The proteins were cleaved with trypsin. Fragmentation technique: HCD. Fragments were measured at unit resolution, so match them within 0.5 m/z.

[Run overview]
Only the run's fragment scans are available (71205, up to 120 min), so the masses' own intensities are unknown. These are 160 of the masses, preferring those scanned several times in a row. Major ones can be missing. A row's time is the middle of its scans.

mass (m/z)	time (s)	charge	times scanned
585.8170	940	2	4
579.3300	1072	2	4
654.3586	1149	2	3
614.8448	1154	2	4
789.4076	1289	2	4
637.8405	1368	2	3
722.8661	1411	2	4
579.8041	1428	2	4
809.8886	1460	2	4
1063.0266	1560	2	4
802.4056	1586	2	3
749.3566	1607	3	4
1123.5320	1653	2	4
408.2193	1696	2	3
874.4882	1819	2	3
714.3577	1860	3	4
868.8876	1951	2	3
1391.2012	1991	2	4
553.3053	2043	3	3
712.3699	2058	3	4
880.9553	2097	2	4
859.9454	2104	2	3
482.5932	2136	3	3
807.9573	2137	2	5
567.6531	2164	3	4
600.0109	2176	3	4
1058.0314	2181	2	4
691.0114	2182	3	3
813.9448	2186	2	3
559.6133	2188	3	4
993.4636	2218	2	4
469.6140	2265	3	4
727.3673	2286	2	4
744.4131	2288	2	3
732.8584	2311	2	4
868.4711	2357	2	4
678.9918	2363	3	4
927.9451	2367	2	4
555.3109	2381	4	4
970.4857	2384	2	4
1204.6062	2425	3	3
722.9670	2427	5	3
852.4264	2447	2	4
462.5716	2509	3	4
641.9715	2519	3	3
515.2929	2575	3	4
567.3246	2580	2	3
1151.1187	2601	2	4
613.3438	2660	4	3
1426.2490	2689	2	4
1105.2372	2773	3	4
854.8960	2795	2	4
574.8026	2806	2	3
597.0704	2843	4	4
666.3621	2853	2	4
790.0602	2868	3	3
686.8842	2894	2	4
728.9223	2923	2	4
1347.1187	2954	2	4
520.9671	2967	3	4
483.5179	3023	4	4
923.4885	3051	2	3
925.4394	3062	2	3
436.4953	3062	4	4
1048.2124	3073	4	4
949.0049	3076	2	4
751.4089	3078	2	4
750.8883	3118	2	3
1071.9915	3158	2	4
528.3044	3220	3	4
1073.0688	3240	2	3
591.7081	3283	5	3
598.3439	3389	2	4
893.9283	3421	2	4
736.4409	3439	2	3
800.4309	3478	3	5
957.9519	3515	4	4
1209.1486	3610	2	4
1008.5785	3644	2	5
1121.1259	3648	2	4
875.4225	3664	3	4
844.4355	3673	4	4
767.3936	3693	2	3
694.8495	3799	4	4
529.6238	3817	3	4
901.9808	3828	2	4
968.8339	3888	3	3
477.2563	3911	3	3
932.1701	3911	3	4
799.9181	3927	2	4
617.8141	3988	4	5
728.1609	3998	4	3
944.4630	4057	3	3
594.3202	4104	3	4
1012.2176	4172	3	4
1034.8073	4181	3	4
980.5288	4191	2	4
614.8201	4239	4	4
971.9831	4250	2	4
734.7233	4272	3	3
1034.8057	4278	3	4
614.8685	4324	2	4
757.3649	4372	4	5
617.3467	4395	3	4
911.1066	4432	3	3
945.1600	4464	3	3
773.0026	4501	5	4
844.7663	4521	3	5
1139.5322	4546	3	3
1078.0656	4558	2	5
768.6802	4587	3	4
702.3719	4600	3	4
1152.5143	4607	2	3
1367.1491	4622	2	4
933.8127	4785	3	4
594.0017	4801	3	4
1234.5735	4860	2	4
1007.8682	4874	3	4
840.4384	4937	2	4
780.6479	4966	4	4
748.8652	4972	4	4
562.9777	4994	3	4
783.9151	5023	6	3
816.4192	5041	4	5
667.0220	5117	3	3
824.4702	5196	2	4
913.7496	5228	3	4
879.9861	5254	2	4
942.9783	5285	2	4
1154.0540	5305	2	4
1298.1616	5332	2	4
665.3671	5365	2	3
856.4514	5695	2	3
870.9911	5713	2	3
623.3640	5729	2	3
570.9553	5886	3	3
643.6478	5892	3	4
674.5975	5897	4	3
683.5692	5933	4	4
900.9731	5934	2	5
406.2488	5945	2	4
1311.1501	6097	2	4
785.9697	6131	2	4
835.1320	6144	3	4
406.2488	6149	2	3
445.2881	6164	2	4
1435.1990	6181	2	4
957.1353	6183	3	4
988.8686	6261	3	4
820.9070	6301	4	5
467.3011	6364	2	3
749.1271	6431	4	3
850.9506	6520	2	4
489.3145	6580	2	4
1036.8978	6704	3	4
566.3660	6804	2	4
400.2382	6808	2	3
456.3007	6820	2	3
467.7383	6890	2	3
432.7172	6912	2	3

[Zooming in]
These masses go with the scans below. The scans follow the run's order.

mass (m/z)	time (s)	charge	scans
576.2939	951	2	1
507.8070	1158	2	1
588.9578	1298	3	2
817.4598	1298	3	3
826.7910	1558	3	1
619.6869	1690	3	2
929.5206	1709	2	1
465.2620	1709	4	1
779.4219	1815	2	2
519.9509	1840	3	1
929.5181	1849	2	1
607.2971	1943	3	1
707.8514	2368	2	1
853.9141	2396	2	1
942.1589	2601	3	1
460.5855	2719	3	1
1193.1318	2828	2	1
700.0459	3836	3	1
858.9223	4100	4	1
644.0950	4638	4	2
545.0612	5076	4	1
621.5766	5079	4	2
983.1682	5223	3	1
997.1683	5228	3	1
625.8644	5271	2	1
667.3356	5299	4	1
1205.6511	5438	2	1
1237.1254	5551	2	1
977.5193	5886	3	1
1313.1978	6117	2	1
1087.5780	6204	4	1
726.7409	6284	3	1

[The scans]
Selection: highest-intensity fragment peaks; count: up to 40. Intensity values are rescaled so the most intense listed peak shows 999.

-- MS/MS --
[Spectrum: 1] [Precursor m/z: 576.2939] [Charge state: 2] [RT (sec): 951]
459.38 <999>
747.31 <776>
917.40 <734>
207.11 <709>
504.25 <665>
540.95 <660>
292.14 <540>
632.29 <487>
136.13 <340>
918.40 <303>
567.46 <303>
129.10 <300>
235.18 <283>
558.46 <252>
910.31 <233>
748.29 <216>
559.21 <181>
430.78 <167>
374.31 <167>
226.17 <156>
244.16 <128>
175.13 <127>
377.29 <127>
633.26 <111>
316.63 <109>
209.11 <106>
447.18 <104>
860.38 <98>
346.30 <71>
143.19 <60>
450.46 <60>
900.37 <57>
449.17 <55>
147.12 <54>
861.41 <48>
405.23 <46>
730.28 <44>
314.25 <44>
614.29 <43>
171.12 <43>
Candidate sequences:
1. AYGLDKGTGNR: confident, 99%
Peak annotations:
136.13,immonium Y
175.13,y1
207.11,a2
235.18,b2
292.14,b3
316.63,y6^2
346.30,y3
374.31,y7^2
377.29,a4
405.23,b4
430.78,y8^2
447.18,y4
450.46,y9-H2O^2
459.38,y9^2
504.25,y5
540.95,y10^2
567.46,precursor-H2O^2
614.29,y6-H2O
632.29,y6
633.26,y6 iso1
730.28,y7-NH3
747.31,y7
748.29,y7 iso1
860.38,y8
861.41,y8 iso1
900.37,y9-NH3
917.40,y9
918.40,y9 iso1

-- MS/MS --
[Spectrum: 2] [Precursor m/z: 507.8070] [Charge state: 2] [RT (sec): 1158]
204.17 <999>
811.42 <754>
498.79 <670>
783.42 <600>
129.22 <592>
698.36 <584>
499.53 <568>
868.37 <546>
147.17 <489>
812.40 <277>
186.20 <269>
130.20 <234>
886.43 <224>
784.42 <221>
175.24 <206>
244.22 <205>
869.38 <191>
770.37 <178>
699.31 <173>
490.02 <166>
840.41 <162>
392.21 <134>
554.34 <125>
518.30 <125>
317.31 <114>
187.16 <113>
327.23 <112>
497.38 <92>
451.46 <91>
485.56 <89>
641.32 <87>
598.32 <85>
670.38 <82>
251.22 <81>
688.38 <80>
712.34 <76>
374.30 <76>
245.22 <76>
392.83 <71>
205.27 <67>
Candidate sequences:
1. LGRGIGSGLGK: confident, 99%
Peak annotations:
147.17,y1
186.20,y2-H2O
204.17,y2
317.31,y3
327.23,b3
374.30,y4
451.46,y10^2
497.38,b5
498.79,precursor-H2O^2
518.30,y6
554.34,b6
641.32,b7
670.38,y8-H2O or a8
688.38,y8
698.36,b8
699.31,b8 iso1
811.42,b9
812.40,b9 iso1
868.37,b10
869.38,b10 iso1

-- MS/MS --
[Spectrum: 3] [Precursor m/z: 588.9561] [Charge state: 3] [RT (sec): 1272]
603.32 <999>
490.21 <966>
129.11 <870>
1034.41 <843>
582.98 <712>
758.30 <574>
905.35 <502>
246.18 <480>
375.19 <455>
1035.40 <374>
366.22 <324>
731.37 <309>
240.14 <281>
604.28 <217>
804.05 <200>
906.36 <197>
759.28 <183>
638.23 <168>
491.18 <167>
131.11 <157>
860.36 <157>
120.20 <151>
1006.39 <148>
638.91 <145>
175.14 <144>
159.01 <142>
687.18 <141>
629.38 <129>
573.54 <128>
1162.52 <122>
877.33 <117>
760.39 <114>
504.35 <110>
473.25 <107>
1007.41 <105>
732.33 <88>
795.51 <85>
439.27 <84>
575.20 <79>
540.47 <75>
Candidate sequences:
1. SAADRDAAFEKIN(deam)EAR: confident, 99%
Peak annotations:
120.20,immonium F
131.11,a2
159.01,b2
175.14,y1
246.18,y2
366.22,y6^2
375.19,y3
473.25,a5 or y4-NH3
490.21,y4
491.18,y4 iso1
504.35,y8^2
575.20,y10^2
582.98,precursor-H2O^3
603.32,y5
604.28,y5 iso1
629.38,b12-H2O^2
638.23,b12^2
687.18,b7
731.37,y6
732.33,y6 iso1
758.30,b8
759.28,b8 iso1
804.05,y14^2
860.36,y7
905.35,b9
906.36,b9 iso1
1034.41,b10
1035.40,b10 iso1
1162.52,b11

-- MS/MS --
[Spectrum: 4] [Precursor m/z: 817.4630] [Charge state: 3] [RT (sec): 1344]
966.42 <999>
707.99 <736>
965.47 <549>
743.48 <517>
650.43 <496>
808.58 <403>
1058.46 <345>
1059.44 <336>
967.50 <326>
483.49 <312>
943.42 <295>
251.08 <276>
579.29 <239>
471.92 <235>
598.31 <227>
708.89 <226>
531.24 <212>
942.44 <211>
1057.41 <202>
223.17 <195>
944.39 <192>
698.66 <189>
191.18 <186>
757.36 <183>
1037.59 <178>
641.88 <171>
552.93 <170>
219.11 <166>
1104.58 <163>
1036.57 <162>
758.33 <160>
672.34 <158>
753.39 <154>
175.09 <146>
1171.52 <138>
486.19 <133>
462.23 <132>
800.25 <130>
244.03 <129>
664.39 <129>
Candidate sequences:
1. HLAKAPAKESAPAAAAPAAQPALAAR: fairly confident, 90%
Peak annotations:
175.09,y1
223.17,a2
251.08,b2
483.49,y10^2
552.93,b11^2
598.31,y6
672.34,b14^2 or b7-NH3
707.99,b15^2
743.48,b16^2
808.58,y18-H2O^2
965.47,y10
966.42,b21-H2O^2
1036.57,y11
1058.46,b23-H2O^2
1104.58,b11

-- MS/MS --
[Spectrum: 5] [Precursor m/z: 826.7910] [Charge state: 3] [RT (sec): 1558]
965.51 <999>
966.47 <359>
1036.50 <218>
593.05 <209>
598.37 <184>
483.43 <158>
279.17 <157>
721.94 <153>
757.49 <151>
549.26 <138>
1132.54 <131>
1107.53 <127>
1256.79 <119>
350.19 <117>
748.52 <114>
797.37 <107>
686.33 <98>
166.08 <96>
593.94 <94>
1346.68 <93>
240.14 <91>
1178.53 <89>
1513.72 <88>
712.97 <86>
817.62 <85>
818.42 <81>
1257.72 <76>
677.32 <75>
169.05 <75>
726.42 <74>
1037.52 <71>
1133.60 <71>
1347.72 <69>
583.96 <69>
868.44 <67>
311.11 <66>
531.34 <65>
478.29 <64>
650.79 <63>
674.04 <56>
Relative to scan 4, the neutral mass is about 27.98 Da heavier. The peaks in common include that scan's y6, y10, y10^2 and y11. Shifted by that mass, divided by the ion's charge: scan 4's b2 to 279.17, b11 to 1132.54, b15^2 to 721.94, b16^2 to 757.49.
Candidate sequences:
1. (fo)-HLAKAPAKESAPAAAAPAAQPALAAR: fairly confident, 85%
Peak annotations:
166.08,b1
279.17,b2
350.19,b3
478.29,b4
483.43,y10^2
549.26,b5
598.37,y6
650.79,b13^2
674.04,y15^2
677.32,b14-H2O^2
686.33,b14^2
712.97,b15-H2O^2
721.94,b15^2
726.42,y7
748.52,b16-H2O^2
757.49,b16^2
797.37,y8
817.62,y18^2
868.44,y9
965.51,y10
966.47,y10 iso1
1036.50,y11
1037.52,y11 iso1
1107.53,y12
1132.54,b11
1133.60,b11 iso1
1178.53,y13
1346.68,y15
1347.72,y15 iso1
1513.72,b16

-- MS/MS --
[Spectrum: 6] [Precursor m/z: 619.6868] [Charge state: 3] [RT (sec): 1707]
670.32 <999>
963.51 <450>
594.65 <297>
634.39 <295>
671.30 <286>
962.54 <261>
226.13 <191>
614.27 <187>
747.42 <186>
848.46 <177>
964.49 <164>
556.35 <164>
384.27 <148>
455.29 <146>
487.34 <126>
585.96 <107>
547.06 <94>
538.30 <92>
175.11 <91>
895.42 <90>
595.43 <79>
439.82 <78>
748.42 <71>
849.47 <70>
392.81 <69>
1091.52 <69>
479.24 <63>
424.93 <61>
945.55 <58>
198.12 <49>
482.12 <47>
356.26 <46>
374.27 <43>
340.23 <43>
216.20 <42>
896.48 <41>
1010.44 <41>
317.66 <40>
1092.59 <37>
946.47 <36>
Candidate sequences:
1. RQAVTNPQNTLFAIKR: confident, 99%
Peak annotations:
175.11,y1
317.66,y5^2
356.26,b3
374.27,y6^2
384.27,b7^2
424.93,y7^2
455.29,b4
487.34,y4
538.30,b5-H2O
594.65,y10^2
634.39,y5
670.32,b6
671.30,b6 iso1
747.42,y6
748.42,y6 iso1
848.46,y7
849.47,y7 iso1
895.42,b8
896.48,b8 iso1
945.55,y8-NH3
946.47,y8-NH3 iso1
962.54,y8

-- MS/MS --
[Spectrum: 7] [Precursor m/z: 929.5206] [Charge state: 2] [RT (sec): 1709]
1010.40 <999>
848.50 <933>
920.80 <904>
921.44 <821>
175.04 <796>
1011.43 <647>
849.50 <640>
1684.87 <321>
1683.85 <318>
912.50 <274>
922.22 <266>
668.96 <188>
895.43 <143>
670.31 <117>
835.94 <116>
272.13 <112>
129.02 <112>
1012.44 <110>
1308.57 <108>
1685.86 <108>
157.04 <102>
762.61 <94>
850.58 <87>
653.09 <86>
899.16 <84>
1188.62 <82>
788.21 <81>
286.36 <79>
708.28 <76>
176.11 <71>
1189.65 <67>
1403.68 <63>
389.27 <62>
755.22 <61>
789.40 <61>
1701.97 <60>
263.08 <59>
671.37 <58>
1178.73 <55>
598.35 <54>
Relative to scan 6, the neutral mass is about 0.99 Da heavier. Shared peaks include that scan's b6, b8, y1 and y7.
Candidate sequences:
1. RQAVTNPQN(deam)TLFAIKR: leaning, 75%
Peak annotations:
129.02,a1
157.04,y1-H2O
175.04,y1
670.31,b6
671.37,b6 iso1
848.50,y7
849.50,y7 iso1
895.43,b8
920.80,precursor-H2O^2
921.44,precursor-NH3^2
1010.40,b9
1011.43,b9 iso1
1188.62,y10
1189.65,y10 iso1
1403.68,y12
1683.85,b15
1684.87,b15 iso1
1701.97,y15

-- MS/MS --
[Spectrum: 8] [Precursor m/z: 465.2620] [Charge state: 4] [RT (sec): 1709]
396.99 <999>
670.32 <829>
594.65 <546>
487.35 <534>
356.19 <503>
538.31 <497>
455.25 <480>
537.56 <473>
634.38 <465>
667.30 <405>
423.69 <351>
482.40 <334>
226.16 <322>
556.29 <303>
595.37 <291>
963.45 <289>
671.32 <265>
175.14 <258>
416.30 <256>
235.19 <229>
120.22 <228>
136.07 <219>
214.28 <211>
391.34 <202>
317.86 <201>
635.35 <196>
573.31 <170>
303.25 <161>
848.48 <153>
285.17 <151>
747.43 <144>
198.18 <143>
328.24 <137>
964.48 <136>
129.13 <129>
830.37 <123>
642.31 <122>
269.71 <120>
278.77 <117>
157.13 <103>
Candidate sequences:
1. RQAVTNPQN(deam)TLFAIKR: tentative, 40%
Peak annotations:
129.13,a1
157.13,y1-H2O
175.14,y1
278.77,b5^2
285.17,b2
303.25,y2
317.86,y5^2
328.24,a3
356.19,b3
396.99,y10^3
416.30,y3
455.25,b4
482.40,y8^2
487.35,y4
538.31,b5-H2O
556.29,b5 or b10^2
594.65,y10^2
634.38,y5
635.35,y5 iso1
642.31,a6
670.32,b6
671.32,b6 iso1
747.43,y6
848.48,y7
963.45,y8
964.48,y8 iso1

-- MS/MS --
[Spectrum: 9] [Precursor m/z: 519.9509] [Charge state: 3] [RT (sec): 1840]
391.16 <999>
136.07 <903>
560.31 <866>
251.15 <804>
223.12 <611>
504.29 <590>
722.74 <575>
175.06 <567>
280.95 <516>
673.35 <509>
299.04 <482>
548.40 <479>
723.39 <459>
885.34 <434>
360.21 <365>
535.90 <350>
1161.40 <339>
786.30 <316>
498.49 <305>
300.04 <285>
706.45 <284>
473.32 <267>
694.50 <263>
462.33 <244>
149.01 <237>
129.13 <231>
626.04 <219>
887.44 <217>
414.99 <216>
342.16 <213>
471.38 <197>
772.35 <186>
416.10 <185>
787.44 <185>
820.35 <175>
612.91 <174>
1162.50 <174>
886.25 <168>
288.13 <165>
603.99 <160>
Candidate sequences:
1. LGYEHADVLSLGKR: confident, 99%
Peak annotations:
136.07,immonium Y
175.06,y1
342.16,y3-H2O
360.21,y3
473.32,y4
548.40,y10^2
560.31,y5
603.99,y11-H2O^2
612.91,y11^2
673.35,y6
694.50,y12^2
722.74,y13^2
772.35,y7
786.30,b7
787.44,b7 iso1
885.34,b8
886.25,b8 iso1
887.44,y8

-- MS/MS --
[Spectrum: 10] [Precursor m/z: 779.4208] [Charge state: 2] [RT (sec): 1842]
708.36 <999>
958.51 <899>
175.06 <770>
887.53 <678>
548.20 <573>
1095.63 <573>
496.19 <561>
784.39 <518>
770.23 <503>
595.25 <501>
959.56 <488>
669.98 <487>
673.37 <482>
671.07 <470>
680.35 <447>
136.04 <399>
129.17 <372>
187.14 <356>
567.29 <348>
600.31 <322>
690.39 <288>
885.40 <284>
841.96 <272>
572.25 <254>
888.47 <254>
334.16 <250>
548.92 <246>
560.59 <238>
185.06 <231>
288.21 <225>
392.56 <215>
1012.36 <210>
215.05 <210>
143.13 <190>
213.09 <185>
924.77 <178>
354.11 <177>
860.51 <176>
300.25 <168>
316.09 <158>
The same neutral mass as scan 9, in a different charge state and at about the same time. Shared peaks include scan 9's b8, y1, y6, y8 and y10^2.
Candidate sequences:
1. LGYEHADVLSLGKR: confident, 98%
Peak annotations:
136.04,immonium Y
143.13,a2
175.06,y1
316.09,b3-H2O
334.16,b3
548.20,y10^2
572.25,a5
600.31,b5
673.37,y6
770.23,precursor-H2O^2
885.40,b8
887.53,y8
888.47,y8 iso1
958.51,y9
959.56,y9 iso1
1095.63,y10

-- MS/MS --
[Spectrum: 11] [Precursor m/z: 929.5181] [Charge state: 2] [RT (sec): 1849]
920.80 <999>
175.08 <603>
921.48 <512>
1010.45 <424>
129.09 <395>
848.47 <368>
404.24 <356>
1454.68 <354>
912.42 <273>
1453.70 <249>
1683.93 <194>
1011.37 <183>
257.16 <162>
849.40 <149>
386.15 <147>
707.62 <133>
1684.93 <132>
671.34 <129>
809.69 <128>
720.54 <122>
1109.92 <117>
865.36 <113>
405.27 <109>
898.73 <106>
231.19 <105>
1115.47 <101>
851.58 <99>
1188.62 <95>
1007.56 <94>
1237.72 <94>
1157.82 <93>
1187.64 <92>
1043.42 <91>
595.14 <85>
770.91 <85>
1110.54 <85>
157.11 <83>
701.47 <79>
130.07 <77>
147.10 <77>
Candidate sequences: unassigned

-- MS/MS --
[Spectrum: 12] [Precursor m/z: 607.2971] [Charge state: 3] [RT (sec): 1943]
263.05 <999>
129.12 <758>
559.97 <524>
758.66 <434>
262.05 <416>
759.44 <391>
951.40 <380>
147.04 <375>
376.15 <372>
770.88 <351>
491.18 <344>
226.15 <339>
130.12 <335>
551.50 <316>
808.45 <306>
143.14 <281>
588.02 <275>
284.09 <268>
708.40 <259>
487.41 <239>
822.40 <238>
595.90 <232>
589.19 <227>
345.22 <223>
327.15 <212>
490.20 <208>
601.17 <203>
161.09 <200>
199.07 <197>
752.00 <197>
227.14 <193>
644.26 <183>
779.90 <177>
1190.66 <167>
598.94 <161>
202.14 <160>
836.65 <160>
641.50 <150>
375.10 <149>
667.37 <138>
Candidate sequences:
1. AAHSYNPKEFDWNLK: confident, 99%
Peak annotations:
129.12,y1-H2O
143.14,b2
147.04,y1
262.05,b3-H2O
559.97,y13^3
601.17,precursor-H2O^3
644.26,b6
770.88,y12^2
822.40,y6
951.40,y7

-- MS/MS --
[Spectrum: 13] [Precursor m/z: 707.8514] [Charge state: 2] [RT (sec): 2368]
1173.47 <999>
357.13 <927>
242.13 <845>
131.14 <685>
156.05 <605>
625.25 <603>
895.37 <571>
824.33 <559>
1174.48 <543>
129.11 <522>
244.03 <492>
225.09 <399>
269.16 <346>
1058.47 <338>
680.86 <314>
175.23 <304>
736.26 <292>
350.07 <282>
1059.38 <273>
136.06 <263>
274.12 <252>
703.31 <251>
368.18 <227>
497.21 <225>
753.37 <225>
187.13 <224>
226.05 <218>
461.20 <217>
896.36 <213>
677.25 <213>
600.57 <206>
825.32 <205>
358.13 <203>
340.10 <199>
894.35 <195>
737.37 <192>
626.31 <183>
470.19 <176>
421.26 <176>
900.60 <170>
Candidate sequences:
1. LQDYAAQGAEVLH: confident, 99%
Peak annotations:
136.06,immonium Y
156.05,y1
225.09,b2-NH3
242.13,b2
269.16,y2
340.10,b3-NH3
357.13,b3
358.13,b3 iso1
368.18,y3
497.21,y4
625.25,y6
626.31,y6 iso1
736.26,y7-NH3
753.37,y7
824.33,y8
825.32,y8 iso1
895.37,y9
896.36,y9 iso1
1058.47,y10
1059.38,y10 iso1
1173.47,y11
1174.48,y11 iso1

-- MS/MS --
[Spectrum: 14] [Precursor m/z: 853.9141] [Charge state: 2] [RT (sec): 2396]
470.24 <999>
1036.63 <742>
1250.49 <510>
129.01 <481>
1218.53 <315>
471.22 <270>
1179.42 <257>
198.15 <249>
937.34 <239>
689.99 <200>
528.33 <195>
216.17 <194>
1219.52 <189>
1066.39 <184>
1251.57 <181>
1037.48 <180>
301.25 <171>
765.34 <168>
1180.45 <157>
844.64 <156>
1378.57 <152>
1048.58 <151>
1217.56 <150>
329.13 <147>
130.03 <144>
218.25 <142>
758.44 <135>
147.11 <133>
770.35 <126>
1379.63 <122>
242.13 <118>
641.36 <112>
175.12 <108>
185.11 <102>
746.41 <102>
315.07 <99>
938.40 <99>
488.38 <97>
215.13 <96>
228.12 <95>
Candidate sequences:
1. GSALKALEGDAEW(diox)EAK: fairly confident, 85%
Peak annotations:
129.01,y1-H2O
147.11,y1
198.15,b3-H2O
216.17,b3
218.25,y2
329.13,b4
528.33,b6
641.36,b7
689.99,y12^2
746.41,y13^2
765.34,y6
770.35,b8
937.34,y8
938.40,y8 iso1
1066.39,y9
1179.42,y10
1180.45,y10 iso1
1250.49,y11
1251.57,y11 iso1
1378.57,y12
1379.63,y12 iso1

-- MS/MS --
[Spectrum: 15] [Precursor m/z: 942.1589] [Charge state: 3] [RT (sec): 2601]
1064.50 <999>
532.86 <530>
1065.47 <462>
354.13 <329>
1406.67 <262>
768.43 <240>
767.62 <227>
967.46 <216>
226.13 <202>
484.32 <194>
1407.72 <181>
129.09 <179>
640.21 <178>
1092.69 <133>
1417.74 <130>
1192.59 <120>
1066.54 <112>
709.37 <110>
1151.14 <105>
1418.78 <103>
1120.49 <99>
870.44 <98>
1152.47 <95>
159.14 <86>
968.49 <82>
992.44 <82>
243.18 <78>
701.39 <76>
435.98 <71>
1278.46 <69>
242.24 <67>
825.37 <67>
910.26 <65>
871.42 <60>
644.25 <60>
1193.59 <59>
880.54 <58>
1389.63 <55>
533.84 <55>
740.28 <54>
Candidate sequences: no peptide assigned

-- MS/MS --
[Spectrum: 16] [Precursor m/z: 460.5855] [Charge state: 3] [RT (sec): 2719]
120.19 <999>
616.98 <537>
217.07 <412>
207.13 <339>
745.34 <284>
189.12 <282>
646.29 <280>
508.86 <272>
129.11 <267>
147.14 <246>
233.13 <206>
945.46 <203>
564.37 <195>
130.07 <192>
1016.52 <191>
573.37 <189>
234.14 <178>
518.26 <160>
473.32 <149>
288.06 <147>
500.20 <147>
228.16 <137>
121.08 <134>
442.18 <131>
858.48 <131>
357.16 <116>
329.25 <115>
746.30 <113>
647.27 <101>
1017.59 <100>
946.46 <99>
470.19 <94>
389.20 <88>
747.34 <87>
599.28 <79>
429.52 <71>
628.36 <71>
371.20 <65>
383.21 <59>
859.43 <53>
Candidate sequences:
1. FSEASLVKELEK: confident, 99%
Peak annotations:
120.19,immonium F
129.11,y1-H2O
147.14,y1
207.13,a2
217.07,b2-H2O
371.20,y3-H2O
389.20,y3
429.52,y7^2
473.32,y8^2
508.86,y9^2
518.26,y4
564.37,y10-H2O^2
573.37,y10^2
616.98,y11^2
628.36,y5-H2O
646.29,y5
647.27,y5 iso1
745.34,y6
746.30,y6 iso1
858.48,y7
859.43,y7 iso1
945.46,y8
946.46,y8 iso1
1016.52,y9
1017.59,y9 iso1

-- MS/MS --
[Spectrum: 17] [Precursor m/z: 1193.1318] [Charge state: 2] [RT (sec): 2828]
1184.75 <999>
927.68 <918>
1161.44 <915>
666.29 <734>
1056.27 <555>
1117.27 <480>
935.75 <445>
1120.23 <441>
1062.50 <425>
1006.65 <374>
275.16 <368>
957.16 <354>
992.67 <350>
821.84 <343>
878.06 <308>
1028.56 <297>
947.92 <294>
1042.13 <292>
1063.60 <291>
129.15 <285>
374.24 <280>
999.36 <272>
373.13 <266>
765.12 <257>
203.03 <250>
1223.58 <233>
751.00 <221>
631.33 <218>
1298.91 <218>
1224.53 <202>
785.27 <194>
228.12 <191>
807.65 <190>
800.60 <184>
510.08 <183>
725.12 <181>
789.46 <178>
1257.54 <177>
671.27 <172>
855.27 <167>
Candidate sequences:
1. AMVVDQFREHEGEIITGVVKK: confident, 99%
Peak annotations:
129.15,y1-H2O
203.03,b2
275.16,y2
373.13,a4
374.24,y3
631.33,y6
765.12,b13^2
878.06,b15^2
935.75,y16^2
957.16,b17^2
1006.65,b18^2
1056.27,b19^2
1120.23,b20^2

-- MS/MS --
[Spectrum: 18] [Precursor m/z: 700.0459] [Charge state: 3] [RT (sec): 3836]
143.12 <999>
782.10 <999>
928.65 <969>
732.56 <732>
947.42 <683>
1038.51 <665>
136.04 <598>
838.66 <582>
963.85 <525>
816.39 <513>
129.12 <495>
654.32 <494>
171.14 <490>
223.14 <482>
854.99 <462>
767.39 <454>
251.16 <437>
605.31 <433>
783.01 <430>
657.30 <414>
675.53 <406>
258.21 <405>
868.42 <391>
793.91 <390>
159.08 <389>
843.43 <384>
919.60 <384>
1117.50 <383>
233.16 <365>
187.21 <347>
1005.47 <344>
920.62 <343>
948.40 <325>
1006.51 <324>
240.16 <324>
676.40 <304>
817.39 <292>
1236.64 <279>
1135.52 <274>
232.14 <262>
Candidate sequences:
1. RSTIFPNMIGLTIAVHN(deam)GR: leaning, 80%
2. RSTIFPNMIGLTIAVHNGR(cit): doubtful, 10%
These differ only in where the modification sits.
Peak annotations under the best match:
129.12,a1
232.14,y2
605.31,b5
654.32,y6
767.39,y7
816.39,b7
817.39,b7 iso1
868.42,y8
947.42,b8
948.40,b8 iso1
1038.51,y10
1117.50,b10

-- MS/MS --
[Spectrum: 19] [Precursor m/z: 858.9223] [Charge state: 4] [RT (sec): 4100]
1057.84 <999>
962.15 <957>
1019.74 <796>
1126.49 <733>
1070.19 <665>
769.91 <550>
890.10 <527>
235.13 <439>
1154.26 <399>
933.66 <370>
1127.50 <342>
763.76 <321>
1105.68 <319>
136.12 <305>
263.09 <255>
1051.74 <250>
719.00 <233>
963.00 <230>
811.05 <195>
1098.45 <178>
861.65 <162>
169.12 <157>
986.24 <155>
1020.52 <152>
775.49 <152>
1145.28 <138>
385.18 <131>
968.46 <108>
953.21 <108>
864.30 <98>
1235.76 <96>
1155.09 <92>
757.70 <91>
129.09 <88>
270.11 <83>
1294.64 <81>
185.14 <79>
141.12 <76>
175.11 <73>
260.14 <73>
Candidate sequences: unidentified

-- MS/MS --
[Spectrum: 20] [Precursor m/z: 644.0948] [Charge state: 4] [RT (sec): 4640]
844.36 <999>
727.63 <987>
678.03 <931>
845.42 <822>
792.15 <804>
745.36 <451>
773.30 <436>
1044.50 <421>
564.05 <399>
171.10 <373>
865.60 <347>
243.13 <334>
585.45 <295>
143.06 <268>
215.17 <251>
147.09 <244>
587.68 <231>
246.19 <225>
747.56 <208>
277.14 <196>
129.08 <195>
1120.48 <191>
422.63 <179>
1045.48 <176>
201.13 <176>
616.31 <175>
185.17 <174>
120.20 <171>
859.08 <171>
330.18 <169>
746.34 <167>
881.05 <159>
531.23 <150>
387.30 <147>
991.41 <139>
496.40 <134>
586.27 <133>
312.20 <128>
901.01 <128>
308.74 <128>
Candidate sequences: unassigned

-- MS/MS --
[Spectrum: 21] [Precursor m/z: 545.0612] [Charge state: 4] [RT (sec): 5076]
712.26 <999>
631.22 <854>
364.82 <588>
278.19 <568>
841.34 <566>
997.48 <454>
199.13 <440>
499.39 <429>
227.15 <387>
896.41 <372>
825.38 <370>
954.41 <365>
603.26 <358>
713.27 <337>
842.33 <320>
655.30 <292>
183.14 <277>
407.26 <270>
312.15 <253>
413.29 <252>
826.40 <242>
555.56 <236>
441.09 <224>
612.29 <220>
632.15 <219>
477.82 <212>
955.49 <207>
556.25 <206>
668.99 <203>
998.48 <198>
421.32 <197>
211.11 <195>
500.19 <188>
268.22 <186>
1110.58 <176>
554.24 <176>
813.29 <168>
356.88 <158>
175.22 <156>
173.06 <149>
Candidate sequences:
1. (ac)-SANKGMPILLLTALGTIEHR: leaning, 70%
2. SANK(ac)GMPILLLTALGTIEHR: doubtful, 10%
These differ only in where the modification sits.
Peak annotations under the best match:
173.06,a2
175.22,y1
312.15,y2
356.88,y6^2
364.82,b7^2
413.29,y7^2
421.32,b8^2
441.09,y3
477.82,b9^2
499.39,y9^2
554.24,y4
555.56,y10^2
603.26,a6 or y11-H2O^2
612.29,y11^2
631.22,b6
632.15,b6 iso1
655.30,y5
668.99,y12^2
712.26,y6
713.27,y6 iso1
825.38,y7
826.40,y7 iso1
841.34,b8
842.33,b8 iso1
896.41,y8
954.41,b9
955.49,b9 iso1
997.48,y9
998.48,y9 iso1
1110.58,y10

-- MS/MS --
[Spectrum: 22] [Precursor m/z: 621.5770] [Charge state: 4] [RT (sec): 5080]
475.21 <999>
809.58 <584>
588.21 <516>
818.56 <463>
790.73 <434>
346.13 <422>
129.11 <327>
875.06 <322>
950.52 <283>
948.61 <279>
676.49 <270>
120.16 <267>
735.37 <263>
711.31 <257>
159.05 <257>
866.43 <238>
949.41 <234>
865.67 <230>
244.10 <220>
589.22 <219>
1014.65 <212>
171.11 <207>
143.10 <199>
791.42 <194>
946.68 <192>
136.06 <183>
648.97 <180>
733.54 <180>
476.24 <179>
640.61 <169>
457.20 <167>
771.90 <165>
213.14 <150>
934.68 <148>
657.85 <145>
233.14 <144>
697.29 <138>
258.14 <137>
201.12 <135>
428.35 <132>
Candidate sequences:
1. IGWVKGIDDNWHLTLFIENGR: confident, 99%
Peak annotations:
120.16,immonium F
143.10,a2
159.05,immonium W
171.11,b2
346.13,y3
457.20,y4-H2O
475.21,y4
476.24,y4 iso1
588.21,y5
589.22,y5 iso1
711.31,b12^2
735.37,y6
771.90,y19^3
790.73,y20^3
809.58,b14-H2O^2
818.56,b14^2
865.67,y14^2
866.43,b15-NH3^2 or b15-H2O^2
875.06,b15^2
948.61,b16^2
950.52,y16^2
1014.65,y17^2

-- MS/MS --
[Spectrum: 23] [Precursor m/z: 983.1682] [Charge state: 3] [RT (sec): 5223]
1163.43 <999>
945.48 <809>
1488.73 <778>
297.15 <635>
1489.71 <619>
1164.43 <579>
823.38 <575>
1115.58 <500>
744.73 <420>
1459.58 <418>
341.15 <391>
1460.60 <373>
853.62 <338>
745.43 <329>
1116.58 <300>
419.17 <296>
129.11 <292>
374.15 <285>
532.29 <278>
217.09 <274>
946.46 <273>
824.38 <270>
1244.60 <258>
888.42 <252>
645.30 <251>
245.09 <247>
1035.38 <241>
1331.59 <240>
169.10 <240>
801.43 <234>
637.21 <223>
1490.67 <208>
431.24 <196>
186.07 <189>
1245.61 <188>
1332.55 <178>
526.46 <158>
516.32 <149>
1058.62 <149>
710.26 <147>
Candidate sequences:
1. KFFGDDLPDQPAQPFEGLGSGVIINASK: confident, 99%
Peak annotations:
129.11,y1-H2O
217.09,y2-NH3
419.17,y4
532.29,y5
645.30,y6
710.26,b6
744.73,y15^2
801.43,y8
823.38,b7
824.38,b7 iso1
888.42,y9
945.48,y10
946.46,y10 iso1
1035.38,b9
1058.62,y11
1115.58,y12
1116.58,y12 iso1
1163.43,b10
1164.43,b10 iso1
1244.60,y13
1245.61,y13 iso1
1331.59,b12
1332.55,b12 iso1
1459.58,b13
1460.60,b13 iso1
1488.73,y15
1489.71,y15 iso1

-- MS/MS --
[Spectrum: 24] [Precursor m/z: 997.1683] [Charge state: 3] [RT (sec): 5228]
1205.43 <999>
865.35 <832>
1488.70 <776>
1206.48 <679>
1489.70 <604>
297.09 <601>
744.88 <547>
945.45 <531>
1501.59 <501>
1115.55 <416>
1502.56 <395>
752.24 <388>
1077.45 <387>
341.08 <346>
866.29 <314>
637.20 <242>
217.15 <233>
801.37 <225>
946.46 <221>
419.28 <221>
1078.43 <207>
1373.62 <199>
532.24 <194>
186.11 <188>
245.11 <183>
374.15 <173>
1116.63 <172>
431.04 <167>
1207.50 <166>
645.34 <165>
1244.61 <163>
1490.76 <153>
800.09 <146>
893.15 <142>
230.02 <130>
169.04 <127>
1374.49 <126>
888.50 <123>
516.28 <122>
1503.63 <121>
Compared with scan 23, the neutral mass is about 42.00 Da heavier. Shared peaks include that scan's y6, y8, y9, y10, y12, y13, y15 and y15^2. Shifted by that mass: that scan's b6 to 752.24, b7 to 865.35, b9 to 1077.45, b10 to 1205.43, b13 to 1501.59.
Candidate sequences:
1. (ac)-KFFGDDLPDQPAQPFEGLGSGVIINASK: tentative, 60%
2. K(ac)FFGDDLPDQPAQPFEGLGSGVIINASK: doubtful, 15%
These differ only in where the modification sits.
Peak annotations under the best match:
419.28,y4
532.24,y5
637.20,b5
645.34,y6
744.88,y15^2
752.24,b6
800.09,b14^2 or y16-H2O^2
801.37,y8
865.35,b7
866.29,b7 iso1
888.50,y9
893.15,y18^2
945.45,y10
946.46,y10 iso1
1077.45,b9
1078.43,b9 iso1
1115.55,y12
1116.63,y12 iso1
1205.43,b10
1206.48,b10 iso1
1244.61,y13
1373.62,b12 or y14-H2O
1488.70,y15
1489.70,y15 iso1
1501.59,b13
1502.56,b13 iso1

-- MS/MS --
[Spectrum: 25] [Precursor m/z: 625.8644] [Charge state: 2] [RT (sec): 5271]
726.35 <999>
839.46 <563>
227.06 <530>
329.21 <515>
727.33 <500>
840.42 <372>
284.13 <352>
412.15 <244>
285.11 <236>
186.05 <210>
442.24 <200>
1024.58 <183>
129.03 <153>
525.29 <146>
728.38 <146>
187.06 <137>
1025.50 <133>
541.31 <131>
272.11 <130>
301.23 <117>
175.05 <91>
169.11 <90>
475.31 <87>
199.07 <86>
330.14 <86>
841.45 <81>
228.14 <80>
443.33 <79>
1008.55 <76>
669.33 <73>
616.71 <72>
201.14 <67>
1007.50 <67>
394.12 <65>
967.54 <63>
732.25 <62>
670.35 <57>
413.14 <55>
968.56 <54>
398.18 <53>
Candidate sequences:
1. (fo)-VVGQLGQVLGPR: fairly confident, 85%
Peak annotations:
175.05,y1
199.07,a2
227.06,b2
272.11,y2
284.13,b3
329.21,y3
394.12,b4-H2O
412.15,b4
413.14,b4 iso1
442.24,y4
443.33,y4 iso1
525.29,b5
541.31,y5
616.71,precursor-H2O^2
669.33,y6
726.35,y7
727.33,y7 iso1
839.46,y8
840.42,y8 iso1
967.54,y9
1007.50,y10-NH3
1024.58,y10
1025.50,y10 iso1

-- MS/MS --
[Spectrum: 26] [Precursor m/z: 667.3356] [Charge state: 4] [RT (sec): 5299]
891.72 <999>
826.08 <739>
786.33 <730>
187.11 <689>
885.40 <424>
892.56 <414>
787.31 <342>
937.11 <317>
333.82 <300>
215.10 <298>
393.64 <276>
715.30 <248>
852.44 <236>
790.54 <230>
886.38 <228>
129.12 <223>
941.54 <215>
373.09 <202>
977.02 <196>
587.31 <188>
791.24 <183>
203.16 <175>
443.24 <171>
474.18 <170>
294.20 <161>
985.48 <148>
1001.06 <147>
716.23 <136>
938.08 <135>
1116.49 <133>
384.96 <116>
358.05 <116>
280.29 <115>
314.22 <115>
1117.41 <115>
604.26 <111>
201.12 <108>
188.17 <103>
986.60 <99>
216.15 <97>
Candidate sequences:
1. SRDDLQAVMAMVRGGDLGQPFQFK: fairly confident, 90%
Peak annotations:
129.12,y1-H2O
294.20,y2
333.82,y5^2
393.64,b7^2
443.24,b8^2
474.18,b4
587.31,b5
715.30,b6
716.23,b6 iso1
786.33,b7
787.31,b7 iso1
790.54,y14^2
826.08,y15^2
885.40,b8
886.38,b8 iso1
891.72,y16^2
937.11,b18^2
1001.06,b19^2

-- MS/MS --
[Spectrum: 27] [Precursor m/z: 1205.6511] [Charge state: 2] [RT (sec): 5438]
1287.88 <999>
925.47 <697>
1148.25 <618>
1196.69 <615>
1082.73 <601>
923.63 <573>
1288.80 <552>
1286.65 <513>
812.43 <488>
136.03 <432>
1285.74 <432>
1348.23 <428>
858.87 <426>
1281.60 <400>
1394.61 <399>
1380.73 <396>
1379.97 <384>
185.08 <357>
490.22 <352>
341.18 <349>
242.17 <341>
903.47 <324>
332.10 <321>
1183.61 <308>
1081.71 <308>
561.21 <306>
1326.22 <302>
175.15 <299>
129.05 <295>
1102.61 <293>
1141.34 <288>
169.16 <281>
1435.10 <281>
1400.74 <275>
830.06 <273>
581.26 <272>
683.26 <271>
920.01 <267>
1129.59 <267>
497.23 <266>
Candidate sequences:
1. N(deam)GLRVTPADQIDIITGALAGTANK: fairly confident, 85%
Peak annotations:
129.05,y1-H2O
332.10,y3
490.22,y5
561.21,y6
903.47,y10
925.47,b9
1129.59,y12
1148.25,y23^2
1196.69,precursor-H2O^2
1281.60,b12
1394.61,b13

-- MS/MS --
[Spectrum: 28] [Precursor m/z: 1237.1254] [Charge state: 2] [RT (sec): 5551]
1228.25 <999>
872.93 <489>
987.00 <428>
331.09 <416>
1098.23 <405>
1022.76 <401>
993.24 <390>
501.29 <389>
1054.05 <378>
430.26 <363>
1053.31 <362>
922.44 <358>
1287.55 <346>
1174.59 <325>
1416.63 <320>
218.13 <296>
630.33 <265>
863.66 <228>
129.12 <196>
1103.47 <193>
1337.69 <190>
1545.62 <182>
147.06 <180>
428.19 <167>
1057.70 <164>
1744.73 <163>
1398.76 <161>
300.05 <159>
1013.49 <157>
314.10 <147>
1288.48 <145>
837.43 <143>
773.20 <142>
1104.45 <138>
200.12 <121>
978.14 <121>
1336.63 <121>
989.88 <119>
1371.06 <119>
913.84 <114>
Candidate sequences:
1. ELMDNMRNVALEEQAVEAVLAK: confident, 99%
Peak annotations:
129.12,y1-H2O
147.06,y1
200.12,y2-H2O
218.13,y2
314.10,y3-NH3
331.09,y3
430.26,y4
501.29,y5
630.33,y6
837.43,b14^2
872.93,b15^2
922.44,b16^2
987.00,b17^2
993.24,y18^2
1013.49,b18-H2O^2
1022.76,b18^2
1057.70,y10
1103.47,b9
1104.45,b9 iso1
1174.59,b10
1228.25,precursor-H2O^2
1287.55,b11
1288.48,b11 iso1
1416.63,b12
1545.62,b13
1744.73,b15

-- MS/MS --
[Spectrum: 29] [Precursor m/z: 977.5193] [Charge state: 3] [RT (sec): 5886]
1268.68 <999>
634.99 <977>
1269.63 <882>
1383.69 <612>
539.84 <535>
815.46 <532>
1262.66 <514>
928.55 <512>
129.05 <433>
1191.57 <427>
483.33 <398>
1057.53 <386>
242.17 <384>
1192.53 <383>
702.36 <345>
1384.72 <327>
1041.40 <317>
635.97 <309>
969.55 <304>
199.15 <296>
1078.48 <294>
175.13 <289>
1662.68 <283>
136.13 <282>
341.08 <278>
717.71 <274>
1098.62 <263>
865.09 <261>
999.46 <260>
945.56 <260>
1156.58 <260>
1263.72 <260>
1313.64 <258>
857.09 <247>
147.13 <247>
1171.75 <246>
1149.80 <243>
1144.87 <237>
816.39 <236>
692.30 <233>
Candidate sequences:
1. LQQYREM(ox)LIADGIDPNELLNSLAAVK: confident, 99%
Peak annotations:
129.05,y1-H2O
136.13,immonium Y
147.13,y1
242.17,b2
483.33,y5-H2O or b7^2
539.84,b8^2
634.99,y12^2
692.30,y13^2
702.36,y7
717.71,b12^2
815.46,y8
816.39,y8 iso1
928.55,y9
1057.53,y10
1078.48,b8
1171.75,y11
1191.57,b9
1192.53,b9 iso1
1262.66,b10
1263.72,b10 iso1
1268.68,y12
1269.63,y12 iso1
1383.69,y13
1384.72,y13 iso1
1662.68,b14

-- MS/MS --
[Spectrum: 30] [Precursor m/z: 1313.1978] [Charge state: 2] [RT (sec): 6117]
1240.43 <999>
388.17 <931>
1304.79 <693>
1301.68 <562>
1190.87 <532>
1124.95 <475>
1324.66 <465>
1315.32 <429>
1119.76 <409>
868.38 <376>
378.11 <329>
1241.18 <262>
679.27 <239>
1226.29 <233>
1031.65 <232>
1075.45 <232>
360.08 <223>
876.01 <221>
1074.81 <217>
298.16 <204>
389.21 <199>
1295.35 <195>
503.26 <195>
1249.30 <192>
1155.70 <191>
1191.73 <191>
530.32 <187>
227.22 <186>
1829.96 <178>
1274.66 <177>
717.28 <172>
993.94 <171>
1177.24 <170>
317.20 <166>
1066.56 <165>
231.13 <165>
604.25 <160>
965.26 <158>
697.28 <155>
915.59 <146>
Candidate sequences:
1. FTEVGYVGKEVDSIIRDLTDAAVK: confident, 99%
Peak annotations:
231.13,b2-H2O
317.20,y3
360.08,b3-H2O
378.11,b3
388.17,y4
389.21,y4 iso1
503.26,y5
604.25,y6
679.27,b6-H2O
697.28,b6
717.28,y7
915.59,y17^2
965.26,y18^2
1075.45,y20^2
1119.76,b20^2
1124.95,y21^2
1190.87,b22^2
1240.43,b23^2
1301.68,y12
1324.66,b12
1829.96,y17

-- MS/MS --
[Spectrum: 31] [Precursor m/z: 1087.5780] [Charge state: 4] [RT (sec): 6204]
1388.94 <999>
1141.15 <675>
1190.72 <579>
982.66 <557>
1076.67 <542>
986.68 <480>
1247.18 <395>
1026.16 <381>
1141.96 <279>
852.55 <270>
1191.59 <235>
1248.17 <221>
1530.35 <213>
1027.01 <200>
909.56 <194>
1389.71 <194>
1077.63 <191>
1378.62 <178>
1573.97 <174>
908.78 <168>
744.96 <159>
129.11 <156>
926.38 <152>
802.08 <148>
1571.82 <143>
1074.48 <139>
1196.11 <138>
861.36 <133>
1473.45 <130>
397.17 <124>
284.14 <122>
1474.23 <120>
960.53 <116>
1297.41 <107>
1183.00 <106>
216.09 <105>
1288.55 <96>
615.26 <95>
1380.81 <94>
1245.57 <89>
Candidate sequences:
1. NTEQAAFVVLKSPSVPSVLVETSFITNPEEERLLGTAAFR: fairly confident, 90%
Peak annotations:
216.09,b2
615.26,b6
744.96,y13^2
802.08,y14^2
852.55,y15^2
861.36,b8
926.38,y25^3
960.53,b9
982.66,y17^2
986.68,y9-H2O
1026.16,y18^2
1076.67,y19^2
1141.15,y20^2
1190.72,y21^2
1196.11,y33^3
1245.57,y11-NH3
1247.18,y22^2
1288.55,b12
1388.94,y25^2
1530.35,y28^2
1571.82,b15
1573.97,y29^2

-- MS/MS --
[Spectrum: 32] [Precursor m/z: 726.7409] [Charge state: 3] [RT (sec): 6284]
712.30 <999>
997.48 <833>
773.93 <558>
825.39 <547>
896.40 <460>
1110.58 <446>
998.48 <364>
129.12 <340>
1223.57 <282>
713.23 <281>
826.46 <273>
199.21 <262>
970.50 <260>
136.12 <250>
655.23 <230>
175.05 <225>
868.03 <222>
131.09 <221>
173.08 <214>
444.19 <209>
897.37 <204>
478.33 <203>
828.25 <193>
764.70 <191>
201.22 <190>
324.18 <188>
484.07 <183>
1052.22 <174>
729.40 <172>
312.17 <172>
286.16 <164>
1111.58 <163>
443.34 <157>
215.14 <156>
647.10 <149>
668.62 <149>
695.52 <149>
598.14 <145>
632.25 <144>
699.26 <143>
Candidate sequences:
1. SANK(carb)GMPILLLTALGTIEHR: tentative, 60%
2. (carb)-SANKGMPILLLTALGTIEHR: doubtful, 25%
These differ only in where the modification sits.
Peak annotations under the best match:
131.09,a2
175.05,y1
312.17,y2
444.19,b4
478.33,b9^2
484.07,y13^3 or b5-NH3
632.25,b6
655.23,y5
712.30,y6
713.23,y6 iso1
729.40,b7
773.93,y14^2
825.39,y7
826.46,y7 iso1
868.03,y16^2
896.40,y8
897.37,y8 iso1
997.48,y9
998.48,y9 iso1
1110.58,y10
1111.58,y10 iso1
1223.57,y11

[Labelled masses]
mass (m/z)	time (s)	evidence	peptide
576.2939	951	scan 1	AYGLDKGTGNR
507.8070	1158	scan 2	LGRGIGSGLGK
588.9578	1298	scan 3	SAADRDAAFEKIN(deam)EAR
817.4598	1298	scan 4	HLAKAPAKESAPAAAAPAAQPALAAR
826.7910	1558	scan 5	(fo)-HLAKAPAKESAPAAAAPAAQPALAAR
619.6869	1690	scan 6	RQAVTNPQNTLFAIKR
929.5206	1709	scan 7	RQAVTNPQN(deam)TLFAIKR (uncertain)
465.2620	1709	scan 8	RQAVTNPQN(deam)TLFAIKR (only a guess)
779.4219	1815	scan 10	LGYEHADVLSLGKR
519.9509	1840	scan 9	LGYEHADVLSLGKR
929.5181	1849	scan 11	unassigned
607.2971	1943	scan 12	AAHSYNPKEFDWNLK
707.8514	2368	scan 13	LQDYAAQGAEVLH
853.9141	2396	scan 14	GSALKALEGDAEW(diox)EAK
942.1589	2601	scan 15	unassigned
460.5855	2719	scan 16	FSEASLVKELEK
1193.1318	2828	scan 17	AMVVDQFREHEGEIITGVVKK
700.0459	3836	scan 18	RSTIFPNMIGLTIAVHN(deam)GR (site uncertain)
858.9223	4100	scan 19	unassigned
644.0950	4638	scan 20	unassigned
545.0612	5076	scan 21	(ac)-SANKGMPILLLTALGTIEHR (uncertain)
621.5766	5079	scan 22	IGWVKGIDDNWHLTLFIENGR
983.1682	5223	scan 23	KFFGDDLPDQPAQPFEGLGSGVIINASK
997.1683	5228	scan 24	(ac)-KFFGDDLPDQPAQPFEGLGSGVIINASK (uncertain)
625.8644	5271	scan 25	(fo)-VVGQLGQVLGPR
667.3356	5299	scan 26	SRDDLQAVMAMVRGGDLGQPFQFK
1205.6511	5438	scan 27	N(deam)GLRVTPADQIDIITGALAGTANK
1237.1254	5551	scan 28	ELMDNMRNVALEEQAVEAVLAK
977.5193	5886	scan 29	LQQYREM(ox)LIADGIDPNELLNSLAAVK
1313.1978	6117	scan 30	FTEVGYVGKEVDSIIRDLTDAAVK
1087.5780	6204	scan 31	NTEQAAFVVLKSPSVPSVLVETSFITNPEEERLLGTAAFR
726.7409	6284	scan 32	SANK(carb)GMPILLLTALGTIEHR (site uncertain)